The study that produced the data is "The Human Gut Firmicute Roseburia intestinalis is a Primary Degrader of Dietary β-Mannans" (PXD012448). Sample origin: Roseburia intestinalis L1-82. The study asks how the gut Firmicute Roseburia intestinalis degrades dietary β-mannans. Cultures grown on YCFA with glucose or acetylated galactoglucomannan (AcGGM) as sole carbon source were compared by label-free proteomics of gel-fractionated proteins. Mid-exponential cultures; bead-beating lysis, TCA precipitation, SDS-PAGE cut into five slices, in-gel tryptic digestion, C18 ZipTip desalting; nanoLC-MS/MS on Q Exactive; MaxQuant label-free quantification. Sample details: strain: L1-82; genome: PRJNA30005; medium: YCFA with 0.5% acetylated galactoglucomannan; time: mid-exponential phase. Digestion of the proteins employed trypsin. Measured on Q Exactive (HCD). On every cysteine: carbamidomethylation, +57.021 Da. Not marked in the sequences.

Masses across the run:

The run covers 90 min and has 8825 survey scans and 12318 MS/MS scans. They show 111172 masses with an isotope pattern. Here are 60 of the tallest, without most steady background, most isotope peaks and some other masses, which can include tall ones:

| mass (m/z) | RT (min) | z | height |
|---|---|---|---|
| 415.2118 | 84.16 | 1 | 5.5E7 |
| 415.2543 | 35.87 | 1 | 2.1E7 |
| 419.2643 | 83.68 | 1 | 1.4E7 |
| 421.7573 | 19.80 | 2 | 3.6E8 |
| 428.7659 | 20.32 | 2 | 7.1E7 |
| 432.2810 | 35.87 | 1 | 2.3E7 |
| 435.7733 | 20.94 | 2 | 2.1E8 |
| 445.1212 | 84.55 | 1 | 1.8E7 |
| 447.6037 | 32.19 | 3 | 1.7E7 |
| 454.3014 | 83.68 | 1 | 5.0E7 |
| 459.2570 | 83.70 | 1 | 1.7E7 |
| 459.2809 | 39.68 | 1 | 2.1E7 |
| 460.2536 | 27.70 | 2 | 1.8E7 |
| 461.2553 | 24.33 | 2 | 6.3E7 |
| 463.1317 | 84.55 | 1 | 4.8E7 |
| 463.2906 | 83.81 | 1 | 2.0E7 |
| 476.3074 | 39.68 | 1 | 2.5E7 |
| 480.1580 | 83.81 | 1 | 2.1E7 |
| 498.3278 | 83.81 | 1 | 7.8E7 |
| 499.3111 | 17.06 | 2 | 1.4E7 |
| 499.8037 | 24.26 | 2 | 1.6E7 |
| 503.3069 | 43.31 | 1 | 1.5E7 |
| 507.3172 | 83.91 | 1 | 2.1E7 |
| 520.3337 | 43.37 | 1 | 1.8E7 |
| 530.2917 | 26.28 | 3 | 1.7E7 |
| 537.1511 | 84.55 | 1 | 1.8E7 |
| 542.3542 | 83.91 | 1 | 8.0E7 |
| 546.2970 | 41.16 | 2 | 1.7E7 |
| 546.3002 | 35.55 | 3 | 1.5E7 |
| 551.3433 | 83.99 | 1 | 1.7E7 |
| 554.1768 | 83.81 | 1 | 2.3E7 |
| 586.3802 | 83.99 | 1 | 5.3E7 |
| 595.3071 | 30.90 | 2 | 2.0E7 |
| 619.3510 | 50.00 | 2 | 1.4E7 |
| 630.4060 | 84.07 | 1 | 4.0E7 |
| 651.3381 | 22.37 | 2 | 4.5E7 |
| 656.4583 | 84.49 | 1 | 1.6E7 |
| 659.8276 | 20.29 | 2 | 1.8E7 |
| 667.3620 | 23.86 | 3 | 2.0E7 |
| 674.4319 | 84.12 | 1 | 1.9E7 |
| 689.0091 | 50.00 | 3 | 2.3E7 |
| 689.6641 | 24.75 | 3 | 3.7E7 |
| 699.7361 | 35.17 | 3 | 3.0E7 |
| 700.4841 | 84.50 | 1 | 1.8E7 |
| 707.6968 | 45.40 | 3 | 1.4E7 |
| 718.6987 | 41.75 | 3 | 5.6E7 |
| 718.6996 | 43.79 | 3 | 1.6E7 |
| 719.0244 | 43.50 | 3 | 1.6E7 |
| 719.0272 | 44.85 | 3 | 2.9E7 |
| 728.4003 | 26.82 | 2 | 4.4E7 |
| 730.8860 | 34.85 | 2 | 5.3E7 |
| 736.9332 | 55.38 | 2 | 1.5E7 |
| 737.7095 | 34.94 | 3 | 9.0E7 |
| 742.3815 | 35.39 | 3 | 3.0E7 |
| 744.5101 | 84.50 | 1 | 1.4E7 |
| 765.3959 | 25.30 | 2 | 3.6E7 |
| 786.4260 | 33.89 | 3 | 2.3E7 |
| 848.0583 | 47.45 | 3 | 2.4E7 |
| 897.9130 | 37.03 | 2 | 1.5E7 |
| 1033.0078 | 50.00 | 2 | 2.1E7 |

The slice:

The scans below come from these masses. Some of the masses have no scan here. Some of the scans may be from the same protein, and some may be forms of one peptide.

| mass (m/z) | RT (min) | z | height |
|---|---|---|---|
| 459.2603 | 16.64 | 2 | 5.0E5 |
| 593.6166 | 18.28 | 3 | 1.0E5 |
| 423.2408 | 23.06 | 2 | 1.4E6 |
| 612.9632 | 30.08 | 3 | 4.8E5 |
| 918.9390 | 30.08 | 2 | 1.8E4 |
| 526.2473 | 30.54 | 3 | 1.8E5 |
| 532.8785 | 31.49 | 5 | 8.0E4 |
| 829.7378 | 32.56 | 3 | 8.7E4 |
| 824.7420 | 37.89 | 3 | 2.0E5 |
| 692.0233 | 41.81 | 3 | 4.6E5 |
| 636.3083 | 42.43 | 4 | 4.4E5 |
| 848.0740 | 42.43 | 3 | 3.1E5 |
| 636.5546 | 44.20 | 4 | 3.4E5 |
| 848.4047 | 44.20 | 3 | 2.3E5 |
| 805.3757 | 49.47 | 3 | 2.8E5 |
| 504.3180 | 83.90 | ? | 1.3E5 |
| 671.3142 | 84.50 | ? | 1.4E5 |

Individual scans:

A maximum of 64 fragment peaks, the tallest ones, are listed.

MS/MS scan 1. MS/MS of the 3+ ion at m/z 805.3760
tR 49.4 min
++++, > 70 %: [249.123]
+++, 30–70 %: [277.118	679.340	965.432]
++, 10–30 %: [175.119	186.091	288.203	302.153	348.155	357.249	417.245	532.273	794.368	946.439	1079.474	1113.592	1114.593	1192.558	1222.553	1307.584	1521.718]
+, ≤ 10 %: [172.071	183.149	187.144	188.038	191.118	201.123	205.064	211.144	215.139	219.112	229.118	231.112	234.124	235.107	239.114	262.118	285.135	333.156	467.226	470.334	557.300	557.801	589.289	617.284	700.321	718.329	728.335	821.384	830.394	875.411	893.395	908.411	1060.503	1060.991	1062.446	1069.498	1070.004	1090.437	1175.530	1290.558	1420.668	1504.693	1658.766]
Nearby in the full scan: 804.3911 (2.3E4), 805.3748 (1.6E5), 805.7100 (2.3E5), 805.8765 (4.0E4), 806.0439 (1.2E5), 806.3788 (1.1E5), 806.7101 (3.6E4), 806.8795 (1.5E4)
Putative IDs: {"FEAFNFHTIDINGNDFDEIR": "99%"}
Interpreted peaks: 175.12 (y1), 288.20 (y2), 417.25 (y3), 532.27 (y4), 679.34 (y5), 794.37 (y6), 908.41 (y7), 965.43 (y8), 1079.47 (y9), 1192.56 (y10), 1307.58 (y11), 1420.67 (y12), 1521.72 (y13), 1658.77 (y14), 1069.50 (y18²⁺), 277.12 (b2), 348.16 (b3), 893.40 (b7), 1222.55 (b10), 1062.45 (y9-NH3), 1175.53 (y10-NH3), 1290.56 (y11-NH3), 1504.69 (y13-NH3), 821.38 (y14-NH3²⁺), 1060.50 (y18-H2O²⁺), 1060.99 (y18-NH3²⁺), 249.12 (a2), 172.07 (int(NG)), 187.14 (int(TI-CO)), 191.12 (int(AF-CO)), 201.12 (int(ID-CO)), 215.14 (int(TI)), 219.11 (int(AF)), 229.12 (int(ID)), 234.12 (int(FN-CO)), 239.11 (int(HT)), 262.12 (int(FN)), 285.14 (int(FH)), 333.16 (int(AFN)), 467.23 (int(HTID)), 1070.00 (y18²⁺ M+1)

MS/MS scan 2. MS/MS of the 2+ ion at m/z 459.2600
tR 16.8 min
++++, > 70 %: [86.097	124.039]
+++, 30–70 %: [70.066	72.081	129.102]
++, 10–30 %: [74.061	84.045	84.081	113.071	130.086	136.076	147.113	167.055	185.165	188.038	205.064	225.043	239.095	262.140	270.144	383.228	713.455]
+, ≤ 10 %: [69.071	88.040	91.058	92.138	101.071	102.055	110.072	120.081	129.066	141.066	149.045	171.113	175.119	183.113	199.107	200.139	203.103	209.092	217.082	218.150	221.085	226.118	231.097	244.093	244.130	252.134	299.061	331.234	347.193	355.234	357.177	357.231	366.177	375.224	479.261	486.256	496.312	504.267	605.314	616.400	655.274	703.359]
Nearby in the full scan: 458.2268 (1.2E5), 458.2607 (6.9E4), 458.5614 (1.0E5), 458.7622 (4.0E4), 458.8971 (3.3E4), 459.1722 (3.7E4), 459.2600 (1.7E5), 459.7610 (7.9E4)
Putative IDs: {"GM(+15.99)PTAIIAK": "99%"}
Interpreted peaks: 147.11 (y1), 218.15 (y2), 331.23 (y3), 616.40 (y6), 713.46 (y7), 357.23 (y7²⁺), 205.06 (b2), 129.10 (y1-H2O), 130.09 (y1-NH3), 200.14 (y2-H2O), 141.07 (b2-CH4SO), 252.13 (int(PTA-H2O)), 270.14 (int(PTA)), 383.23 (int(PTAI)), 496.31 (int(PTAII)), 70.07 (imm P), 74.06 (imm T), 84.08 (imm K-NH3), 86.10 (imm L/I)
Likely also present: M(+15.99)TDKYITEIDK (3+, m/z 458.23): 262.14 (y2), 375.22 (y3), 504.27 (y4), 605.31 (y5), 655.27 (b5)

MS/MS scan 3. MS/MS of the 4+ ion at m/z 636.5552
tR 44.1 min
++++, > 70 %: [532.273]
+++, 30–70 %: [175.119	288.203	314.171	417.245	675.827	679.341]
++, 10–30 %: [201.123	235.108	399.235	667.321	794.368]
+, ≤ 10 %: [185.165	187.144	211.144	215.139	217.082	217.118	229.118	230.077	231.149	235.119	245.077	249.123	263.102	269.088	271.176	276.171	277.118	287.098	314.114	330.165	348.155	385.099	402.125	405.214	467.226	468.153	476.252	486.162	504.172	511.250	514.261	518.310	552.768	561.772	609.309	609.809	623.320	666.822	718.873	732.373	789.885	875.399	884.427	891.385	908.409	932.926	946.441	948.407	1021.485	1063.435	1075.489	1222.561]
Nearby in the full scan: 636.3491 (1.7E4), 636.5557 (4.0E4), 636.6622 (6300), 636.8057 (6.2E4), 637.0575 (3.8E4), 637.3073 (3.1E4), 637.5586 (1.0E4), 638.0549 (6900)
Against scan 1, the neutral mass is about 129.09 Da heavier. Shared peaks include that scan's y1, y2, y3, y4, y5, y6 and y7.
Putative IDs: {"KFEAFNFHTIDIN(+0.98)GNDFDEIR": "98%"}
Interpreted peaks: 175.12 (y1), 288.20 (y2), 417.25 (y3), 532.27 (y4), 679.34 (y5), 794.37 (y6), 908.41 (y7), 276.17 (b2), 405.21 (b3), 476.25 (b4), 623.32 (b5), 884.43 (b7), 1021.49 (b8), 511.25 (b8²⁺), 561.77 (b9²⁺), 675.83 (b11²⁺), 732.37 (b12²⁺), 789.89 (b13²⁺), 932.93 (b16²⁺), 271.18 (y2-NH3), 399.24 (y3-H2O), 514.26 (y4-H2O), 891.39 (y7-NH3), 948.41 (y8-NH3), 1063.44 (y9-NH3), 552.77 (b9-H2O²⁺), 609.31 (b10-H2O²⁺), 666.82 (b11-H2O²⁺), 667.32 (b11-NH3²⁺), 187.14 (int(TI-CO)), 201.12 (int(ID-CO)), 215.14 (int(TI)), 217.08 (int(DE-CO)), 229.12 (int(ID)), 230.08 (int(ND)), 235.11 (int(DF-CO)), 245.08 (int(DE)), 249.12 (int(FE-CO)), 263.10 (int(DF)), 277.12 (int(FE)), 287.10 (int(N(+0.98)GN)), 330.17 (int(TID)), 348.16 (int(FEA)), 402.13 (int(N(+0.98)GND)), 467.23 (int(HTID)), 609.81 (b10-H2O²⁺ M+1)

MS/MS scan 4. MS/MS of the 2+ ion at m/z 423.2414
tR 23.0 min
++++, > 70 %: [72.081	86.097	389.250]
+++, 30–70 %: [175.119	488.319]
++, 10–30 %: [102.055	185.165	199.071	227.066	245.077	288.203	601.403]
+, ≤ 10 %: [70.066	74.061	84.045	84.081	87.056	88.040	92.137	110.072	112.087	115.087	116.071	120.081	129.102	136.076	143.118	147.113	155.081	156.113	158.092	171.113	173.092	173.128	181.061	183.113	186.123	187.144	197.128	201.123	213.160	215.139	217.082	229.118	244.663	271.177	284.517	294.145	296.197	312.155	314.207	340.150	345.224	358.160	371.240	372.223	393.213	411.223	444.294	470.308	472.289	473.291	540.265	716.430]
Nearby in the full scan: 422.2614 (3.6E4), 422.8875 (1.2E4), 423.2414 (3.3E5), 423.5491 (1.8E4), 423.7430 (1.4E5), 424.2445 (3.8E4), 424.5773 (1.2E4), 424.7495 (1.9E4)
Putative IDs: {"EDLVTLR": "99%"}
Interpreted peaks: 175.12 (y1), 288.20 (y2), 389.25 (y3), 488.32 (y4), 244.66 (y4²⁺), 601.40 (y5), 716.43 (y6), 245.08 (b2), 358.16 (b3), 158.09 (y1-NH3), 271.18 (y2-NH3), 371.24 (y3-H2O), 372.22 (y3-NH3), 470.31 (y4-H2O), 227.07 (b2-H2O), 340.15 (b3-H2O), 540.27 (b5-H2O), 102.06 (a1), 217.08 (a2), 173.13 (int(VT-CO)), 183.11 (int(VT-H2O)), 185.17 (int(LV-CO)), 187.14 (int(TL-CO)), 197.13 (int(TL-H2O)), 201.12 (int(VT)), 213.16 (int(LV)), 215.14 (int(TL)), 229.12 (int(DL)), 296.20 (int(LVT-H2O)), 314.21 (int(LVT)), 72.08 (imm V), 74.06 (imm T), 84.05 (imm E-H2O), 86.10 (imm L/I), 88.04 (imm D), 112.09 (imm R-NH3)

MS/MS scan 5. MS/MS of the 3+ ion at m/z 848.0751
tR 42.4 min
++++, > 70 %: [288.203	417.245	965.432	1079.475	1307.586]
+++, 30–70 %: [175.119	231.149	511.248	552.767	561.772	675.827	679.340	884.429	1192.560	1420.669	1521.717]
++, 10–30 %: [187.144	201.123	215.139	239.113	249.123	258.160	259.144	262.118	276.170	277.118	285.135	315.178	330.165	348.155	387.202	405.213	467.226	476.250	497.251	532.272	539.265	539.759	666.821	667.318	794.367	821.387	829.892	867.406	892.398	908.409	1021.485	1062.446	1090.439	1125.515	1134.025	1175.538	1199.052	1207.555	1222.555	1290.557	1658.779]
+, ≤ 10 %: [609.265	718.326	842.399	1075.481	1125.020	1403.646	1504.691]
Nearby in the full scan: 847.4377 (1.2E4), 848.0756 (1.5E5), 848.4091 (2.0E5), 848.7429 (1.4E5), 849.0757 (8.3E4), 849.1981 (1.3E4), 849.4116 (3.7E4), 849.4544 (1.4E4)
Against scan 3, this peptide measures about 0.99 Da lighter. Shared peaks include that scan's b11²⁺, y1, y2, y3, y4, y5, y6 and y7.
Putative IDs: {"KFEAFNFHTIDINGNDFDEIR": "99%"}
Interpreted peaks: 175.12 (y1), 288.20 (y2), 417.25 (y3), 532.27 (y4), 679.34 (y5), 794.37 (y6), 908.41 (y7), 965.43 (y8), 1079.48 (y9), 1192.56 (y10), 1307.59 (y11), 1420.67 (y12), 1521.72 (y13), 1658.78 (y14), 829.89 (y14²⁺), 1134.03 (y19²⁺), 1207.56 (y20²⁺), 276.17 (b2), 405.21 (b3), 476.25 (b4), 884.43 (b7), 1021.49 (b8), 511.25 (b8²⁺), 561.77 (b9²⁺), 675.83 (b11²⁺), 1062.45 (y9-NH3), 1175.54 (y10-NH3), 1290.56 (y11-NH3), 1403.65 (y12-NH3), 1504.69 (y13-NH3), 1125.02 (y19-H2O²⁺), 1125.52 (y19-NH3²⁺), 1199.05 (y20-NH3²⁺), 258.16 (b2-H2O), 259.14 (b2-NH3), 387.20 (b3-H2O), 867.41 (b7-NH3), 552.77 (b9-H2O²⁺), 666.82 (b11-H2O²⁺), 667.32 (b11-NH3²⁺), 842.40 (prec-NH3³⁺), 187.14 (int(TI-CO)), 215.14 (int(TI)), 239.11 (int(HT)), 249.12 (int(FE-CO)), 262.12 (int(FN)), 277.12 (int(FE)), 285.14 (int(FH)), 330.17 (int(TID)), 348.16 (int(FEA)), 467.23 (int(HTID))

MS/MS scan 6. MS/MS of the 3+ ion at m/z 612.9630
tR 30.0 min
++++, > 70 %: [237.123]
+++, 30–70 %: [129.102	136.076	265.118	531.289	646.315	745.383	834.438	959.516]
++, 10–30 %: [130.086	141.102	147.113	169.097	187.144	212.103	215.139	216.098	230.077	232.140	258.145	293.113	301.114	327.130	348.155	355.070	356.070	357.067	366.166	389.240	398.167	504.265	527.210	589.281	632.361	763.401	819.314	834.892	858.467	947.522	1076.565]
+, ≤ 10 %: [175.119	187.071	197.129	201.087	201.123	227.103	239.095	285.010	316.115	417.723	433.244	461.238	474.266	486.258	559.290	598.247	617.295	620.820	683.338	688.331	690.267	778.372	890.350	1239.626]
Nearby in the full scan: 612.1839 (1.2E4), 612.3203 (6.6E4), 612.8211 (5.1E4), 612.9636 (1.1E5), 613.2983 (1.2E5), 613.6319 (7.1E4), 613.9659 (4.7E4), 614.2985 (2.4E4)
Putative IDs: {"APNDAEYEIAMKDLEK": "99%"}
Interpreted peaks: 147.11 (y1), 389.24 (y3), 504.27 (y4), 632.36 (y5), 763.40 (y6), 834.44 (y7), 417.72 (y7²⁺), 947.52 (y8), 474.27 (y8²⁺), 1076.57 (y9), 1239.63 (y10), 834.89 (y14²⁺), 589.28 (y15³⁺), 169.10 (b2), 398.17 (b4), 598.25 (b6), 890.35 (b8), 129.10 (y1-H2O), 130.09 (y1-NH3), 258.15 (y2-H2O), 486.26 (y4-H2O), 141.10 (a2), 301.11 (int(NDA)), 316.12 (int(DAE)), 327.13 (int(PND)), 527.21 (int(PNDAE)), 136.08 (imm Y)
Likely also present: TYTIVDGIEGR (2+, m/z 612.32): 175.12 (y1), 232.14 (y2), 265.12 (b2), 366.17 (b3), 531.29 (y5), 646.32 (y6), 745.38 (y7), 858.47 (y8), 959.52 (y9)

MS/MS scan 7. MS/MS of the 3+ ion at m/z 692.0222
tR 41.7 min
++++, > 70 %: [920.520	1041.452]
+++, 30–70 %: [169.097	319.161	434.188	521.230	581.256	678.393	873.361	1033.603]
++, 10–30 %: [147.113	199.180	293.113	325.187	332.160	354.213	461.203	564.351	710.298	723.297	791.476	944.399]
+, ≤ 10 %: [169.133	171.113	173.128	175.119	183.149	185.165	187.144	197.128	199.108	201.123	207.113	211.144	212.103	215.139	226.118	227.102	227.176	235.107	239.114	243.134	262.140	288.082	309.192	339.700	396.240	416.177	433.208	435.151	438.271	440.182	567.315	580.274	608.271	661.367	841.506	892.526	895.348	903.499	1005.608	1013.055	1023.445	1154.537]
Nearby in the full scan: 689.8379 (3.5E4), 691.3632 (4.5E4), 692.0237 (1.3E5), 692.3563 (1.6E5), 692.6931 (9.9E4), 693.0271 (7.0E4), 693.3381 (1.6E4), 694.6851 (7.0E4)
Putative IDs: no confident match

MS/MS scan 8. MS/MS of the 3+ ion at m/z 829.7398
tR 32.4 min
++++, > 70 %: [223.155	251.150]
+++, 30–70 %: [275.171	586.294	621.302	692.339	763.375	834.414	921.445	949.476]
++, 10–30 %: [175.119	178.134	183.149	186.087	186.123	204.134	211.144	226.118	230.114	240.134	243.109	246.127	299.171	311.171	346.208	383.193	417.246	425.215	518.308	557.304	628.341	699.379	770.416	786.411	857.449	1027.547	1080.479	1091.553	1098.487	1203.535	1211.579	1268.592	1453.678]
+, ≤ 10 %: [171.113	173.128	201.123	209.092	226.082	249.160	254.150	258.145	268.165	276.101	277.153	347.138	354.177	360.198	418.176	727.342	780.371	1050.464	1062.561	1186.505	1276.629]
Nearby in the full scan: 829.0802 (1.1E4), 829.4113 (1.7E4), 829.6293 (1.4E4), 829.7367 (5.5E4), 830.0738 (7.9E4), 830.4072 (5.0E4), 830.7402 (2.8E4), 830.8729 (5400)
Putative IDs: {"HIPGIDM(+15.99)SSGSLGQGLSAAAGM(+15.99)AAAGK": "99%"}
Interpreted peaks: 204.13 (y2), 275.17 (y3), 346.21 (y4), 417.25 (y5), 621.30 (y7), 692.34 (y8), 763.38 (y9), 834.41 (y10), 921.45 (y11), 1091.55 (y13), 1276.63 (y15), 251.15 (b2), 518.31 (b5), 780.37 (b7), 1098.49 (b11), 1211.58 (b12), 1268.59 (b13), 1453.68 (b15), 727.34 (b15²⁺), 186.12 (y2-H2O), 258.15 (y3-NH3), 557.30 (y7-CH4SO), 628.34 (y8-CH4SO), 699.38 (y9-CH4SO), 770.42 (y10-CH4SO), 857.45 (y11-CH4SO), 1027.55 (y13-CH4SO), 1080.48 (b11-H2O), 223.16 (a2), 171.11 (int(GI)), 173.13 (int(SL-CO)), 183.15 (int(IP-CO)), 186.09 (int(GQ)), 201.12 (int(SL)), 211.14 (int(IP)), 230.11 (int(SAA)), 243.11 (int(GQG)), 268.17 (int(IPG)), 276.10 (int(AGM(+15.99))), 299.17 (int(LGQ)), 347.14 (int(AAGM(+15.99))), 383.19 (int(PGID))

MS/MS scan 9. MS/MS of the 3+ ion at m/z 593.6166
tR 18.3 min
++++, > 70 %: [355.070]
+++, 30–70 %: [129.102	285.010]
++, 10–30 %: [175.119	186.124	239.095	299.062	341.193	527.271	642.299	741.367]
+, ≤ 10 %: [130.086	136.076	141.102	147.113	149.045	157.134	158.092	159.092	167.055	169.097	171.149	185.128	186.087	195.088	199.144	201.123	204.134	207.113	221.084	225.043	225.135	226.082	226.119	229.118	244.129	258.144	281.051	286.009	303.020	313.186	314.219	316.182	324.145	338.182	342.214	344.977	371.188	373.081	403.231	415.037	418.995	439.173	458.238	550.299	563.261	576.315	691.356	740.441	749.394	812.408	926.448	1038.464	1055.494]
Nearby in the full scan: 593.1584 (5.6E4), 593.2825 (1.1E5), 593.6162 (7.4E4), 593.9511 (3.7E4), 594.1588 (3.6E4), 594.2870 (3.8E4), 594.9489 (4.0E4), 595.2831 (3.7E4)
Putative IDs: {"GKGVSFM(+15.99)ENAVDWHGK selected as M+1": "99%"}
Interpreted peaks: 147.11 (y1), 204.13 (y2), 341.19 (y3), 527.27 (y4), 642.30 (y5), 741.37 (y6), 371.19 (y6²⁺), 812.41 (y7), 926.45 (y8), 1055.49 (y9), 186.12 (b2), 342.21 (b4), 576.32 (b6), 129.10 (y1-H2O), 130.09 (y1-NH3), 1038.46 (y9-NH3), 169.10 (b2-NH3), 225.14 (b3-H2O), 226.12 (b3-NH3), 314.22 (a4), 244.13 (int(GVS)), 439.17 (int(DWH)), 159.09 (imm W)

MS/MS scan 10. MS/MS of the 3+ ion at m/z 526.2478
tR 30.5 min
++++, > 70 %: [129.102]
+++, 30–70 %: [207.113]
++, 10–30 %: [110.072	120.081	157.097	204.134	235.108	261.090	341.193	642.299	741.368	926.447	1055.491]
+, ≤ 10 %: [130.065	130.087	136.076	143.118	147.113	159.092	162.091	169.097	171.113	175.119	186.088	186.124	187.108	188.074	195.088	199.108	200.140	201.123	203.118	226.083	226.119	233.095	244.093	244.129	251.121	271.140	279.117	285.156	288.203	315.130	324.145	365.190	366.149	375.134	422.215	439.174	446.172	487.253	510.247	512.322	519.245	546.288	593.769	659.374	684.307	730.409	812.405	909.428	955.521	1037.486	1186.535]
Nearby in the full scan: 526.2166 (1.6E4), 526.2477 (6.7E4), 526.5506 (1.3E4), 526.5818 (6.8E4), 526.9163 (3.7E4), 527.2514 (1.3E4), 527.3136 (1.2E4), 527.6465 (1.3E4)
Putative IDs: {"GVSFMENAVDWHGK": "99%"}
Interpreted peaks: 147.11 (y1), 204.13 (y2), 341.19 (y3), 642.30 (y5), 741.37 (y6), 812.41 (y7), 926.45 (y8), 1055.49 (y9), 1186.54 (y10), 593.77 (y10²⁺), 157.10 (b2), 244.13 (b3), 130.09 (y1-NH3), 186.12 (y2-H2O), 187.11 (y2-NH3), 510.25 (y4-NH3), 909.43 (y8-NH3), 1037.49 (y9-H2O), 519.25 (y9-H2O²⁺), 226.12 (b3-H2O), 129.10 (a2), 143.12 (int(AV-CO)), 171.11 (int(AV)), 186.09 (int(NA)), 195.09 (int(HG)), 207.11 (int(SF-CO)), 226.08 (int(EN-H2O)), 233.10 (int(ME-CO)), 235.11 (int(SF)), 244.09 (int(EN)), 251.12 (int(FM-CO)), 261.09 (int(ME)), 279.12 (int(FM)), 285.16 (int(NAV)), 315.13 (int(ENA)), 324.15 (int(WH)), 366.15 (int(SFM)), 375.13 (int(MEN)), 439.17 (int(DWH)), 446.17 (int(MENA)), 110.07 (imm H), 120.08 (imm F), 159.09 (imm W)

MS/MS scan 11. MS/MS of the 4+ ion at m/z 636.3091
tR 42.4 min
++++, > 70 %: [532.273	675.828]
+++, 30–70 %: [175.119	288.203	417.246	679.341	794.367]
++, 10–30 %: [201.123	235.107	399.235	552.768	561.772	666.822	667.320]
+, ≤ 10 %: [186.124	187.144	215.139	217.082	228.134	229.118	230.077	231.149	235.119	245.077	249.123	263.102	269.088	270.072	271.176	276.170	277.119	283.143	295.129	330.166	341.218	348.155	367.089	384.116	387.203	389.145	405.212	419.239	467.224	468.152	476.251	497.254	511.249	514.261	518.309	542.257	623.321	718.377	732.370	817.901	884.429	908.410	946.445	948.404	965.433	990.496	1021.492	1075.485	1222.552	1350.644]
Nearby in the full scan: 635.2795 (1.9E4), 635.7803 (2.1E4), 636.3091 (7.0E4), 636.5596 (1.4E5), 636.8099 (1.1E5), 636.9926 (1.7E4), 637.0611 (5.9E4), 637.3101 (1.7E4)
Same neutral mass as scan 5, at another charge and at about the same time. Recurring here: that scan's y1, y2, y3, y4, y5, y6, y7 and y8.
Putative IDs: {"KFEAFNFHTIDINGNDFDEIR": "99%"}
Interpreted peaks: 175.12 (y1), 288.20 (y2), 417.25 (y3), 532.27 (y4), 679.34 (y5), 794.37 (y6), 908.41 (y7), 965.43 (y8), 276.17 (b2), 405.21 (b3), 476.25 (b4), 623.32 (b5), 884.43 (b7), 1021.49 (b8), 511.25 (b8²⁺), 561.77 (b9²⁺), 1350.64 (b11), 675.83 (b11²⁺), 732.37 (b12²⁺), 817.90 (b14²⁺), 271.18 (y2-NH3), 399.24 (y3-H2O), 514.26 (y4-H2O), 948.40 (y8-NH3), 387.20 (b3-H2O), 552.77 (b9-H2O²⁺), 666.82 (b11-H2O²⁺), 667.32 (b11-NH3²⁺), 187.14 (int(TI-CO)), 201.12 (int(ID-CO)), 215.14 (int(TI)), 217.08 (int(DE-CO)), 228.13 (int(IN)), 229.12 (int(ID)), 230.08 (int(ND)), 235.11 (int(DF-CO)), 245.08 (int(DE)), 249.12 (int(FE-CO)), 263.10 (int(DF)), 277.12 (int(FE)), 330.17 (int(TID)), 348.16 (int(FEA)), 467.22 (int(HTID))

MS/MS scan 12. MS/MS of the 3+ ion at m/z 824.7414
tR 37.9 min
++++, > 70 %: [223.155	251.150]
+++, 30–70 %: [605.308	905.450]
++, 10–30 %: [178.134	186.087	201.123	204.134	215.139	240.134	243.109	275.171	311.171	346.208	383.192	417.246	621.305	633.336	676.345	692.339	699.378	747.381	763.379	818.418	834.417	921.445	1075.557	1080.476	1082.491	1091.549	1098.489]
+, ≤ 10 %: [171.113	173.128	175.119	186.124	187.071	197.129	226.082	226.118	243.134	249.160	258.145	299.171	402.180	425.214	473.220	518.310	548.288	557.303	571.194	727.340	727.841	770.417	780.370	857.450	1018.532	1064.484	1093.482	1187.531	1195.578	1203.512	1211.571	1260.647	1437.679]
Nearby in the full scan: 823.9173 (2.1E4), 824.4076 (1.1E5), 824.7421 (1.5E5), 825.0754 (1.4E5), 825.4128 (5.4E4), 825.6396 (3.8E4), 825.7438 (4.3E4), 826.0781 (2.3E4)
Putative IDs: {"HIPGIDM(+15.99)SSGSLGQGLSAAAGMAAAGK selected as M+1": "99%"}
Interpreted peaks: 204.13 (y2), 275.17 (y3), 346.21 (y4), 417.25 (y5), 548.29 (y6), 605.31 (y7), 676.35 (y8), 747.38 (y9), 818.42 (y10), 905.45 (y11), 1018.53 (y12), 1075.56 (y13), 1260.65 (y15), 251.15 (b2), 518.31 (b5), 633.34 (b6), 780.37 (b7), 1098.49 (b11), 1211.57 (b12), 727.34 (b15²⁺), 186.12 (y2-H2O), 258.15 (y3-NH3), 1080.48 (b11-H2O), 223.16 (a2), 171.11 (int(GI)), 173.13 (int(SL-CO)), 186.09 (int(GQ)), 201.12 (int(SL)), 243.11 (int(GQG)), 299.17 (int(LGQ)), 383.19 (int(PGID)), 727.84 (b15²⁺ M+1)

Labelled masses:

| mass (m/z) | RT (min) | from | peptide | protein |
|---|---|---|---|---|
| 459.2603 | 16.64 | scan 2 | GM(+15.99)PTAIIAK | tktA |
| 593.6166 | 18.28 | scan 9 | GKGVSFM(+15.99)ENAVDWHGK selected as M+1 | tktA |
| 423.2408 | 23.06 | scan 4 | EDLVTLR | tktA |
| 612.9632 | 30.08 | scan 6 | APNDAEYEIAMKDLEK | tktA |
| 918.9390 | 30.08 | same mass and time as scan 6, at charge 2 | APNDAEYEIAMKDLEK | tktA |
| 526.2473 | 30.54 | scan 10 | GVSFMENAVDWHGK | tktA |
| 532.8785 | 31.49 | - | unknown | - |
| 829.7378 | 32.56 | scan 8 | HIPGIDM(+15.99)SSGSLGQGLSAAAGM(+15.99)AAAGK | tktA |
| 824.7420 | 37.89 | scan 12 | HIPGIDM(+15.99)SSGSLGQGLSAAAGMAAAGK selected as M+1 | tktA |
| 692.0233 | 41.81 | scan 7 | unknown | - |
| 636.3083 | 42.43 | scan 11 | KFEAFNFHTIDINGNDFDEIR | tktA |
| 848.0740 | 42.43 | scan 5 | KFEAFNFHTIDINGNDFDEIR | tktA |
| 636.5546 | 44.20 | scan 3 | KFEAFNFHTIDIN(+0.98)GNDFDEIR | tktA |
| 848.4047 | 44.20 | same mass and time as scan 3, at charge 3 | KFEAFNFHTIDIN(+0.98)GNDFDEIR | tktA |
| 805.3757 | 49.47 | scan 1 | FEAFNFHTIDINGNDFDEIR | tktA |
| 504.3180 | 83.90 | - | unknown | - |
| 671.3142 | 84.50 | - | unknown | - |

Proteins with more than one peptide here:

- Scans 1, 2, 3, 4, 5, 6, 8, 9, 10, 11 and 12: 8 peptides of Transketolase 1 (tktA, C7GFA3). These scans cover residues 86-92, 106-132, 196-216, 227-235 and 239-270 of its 278 residues.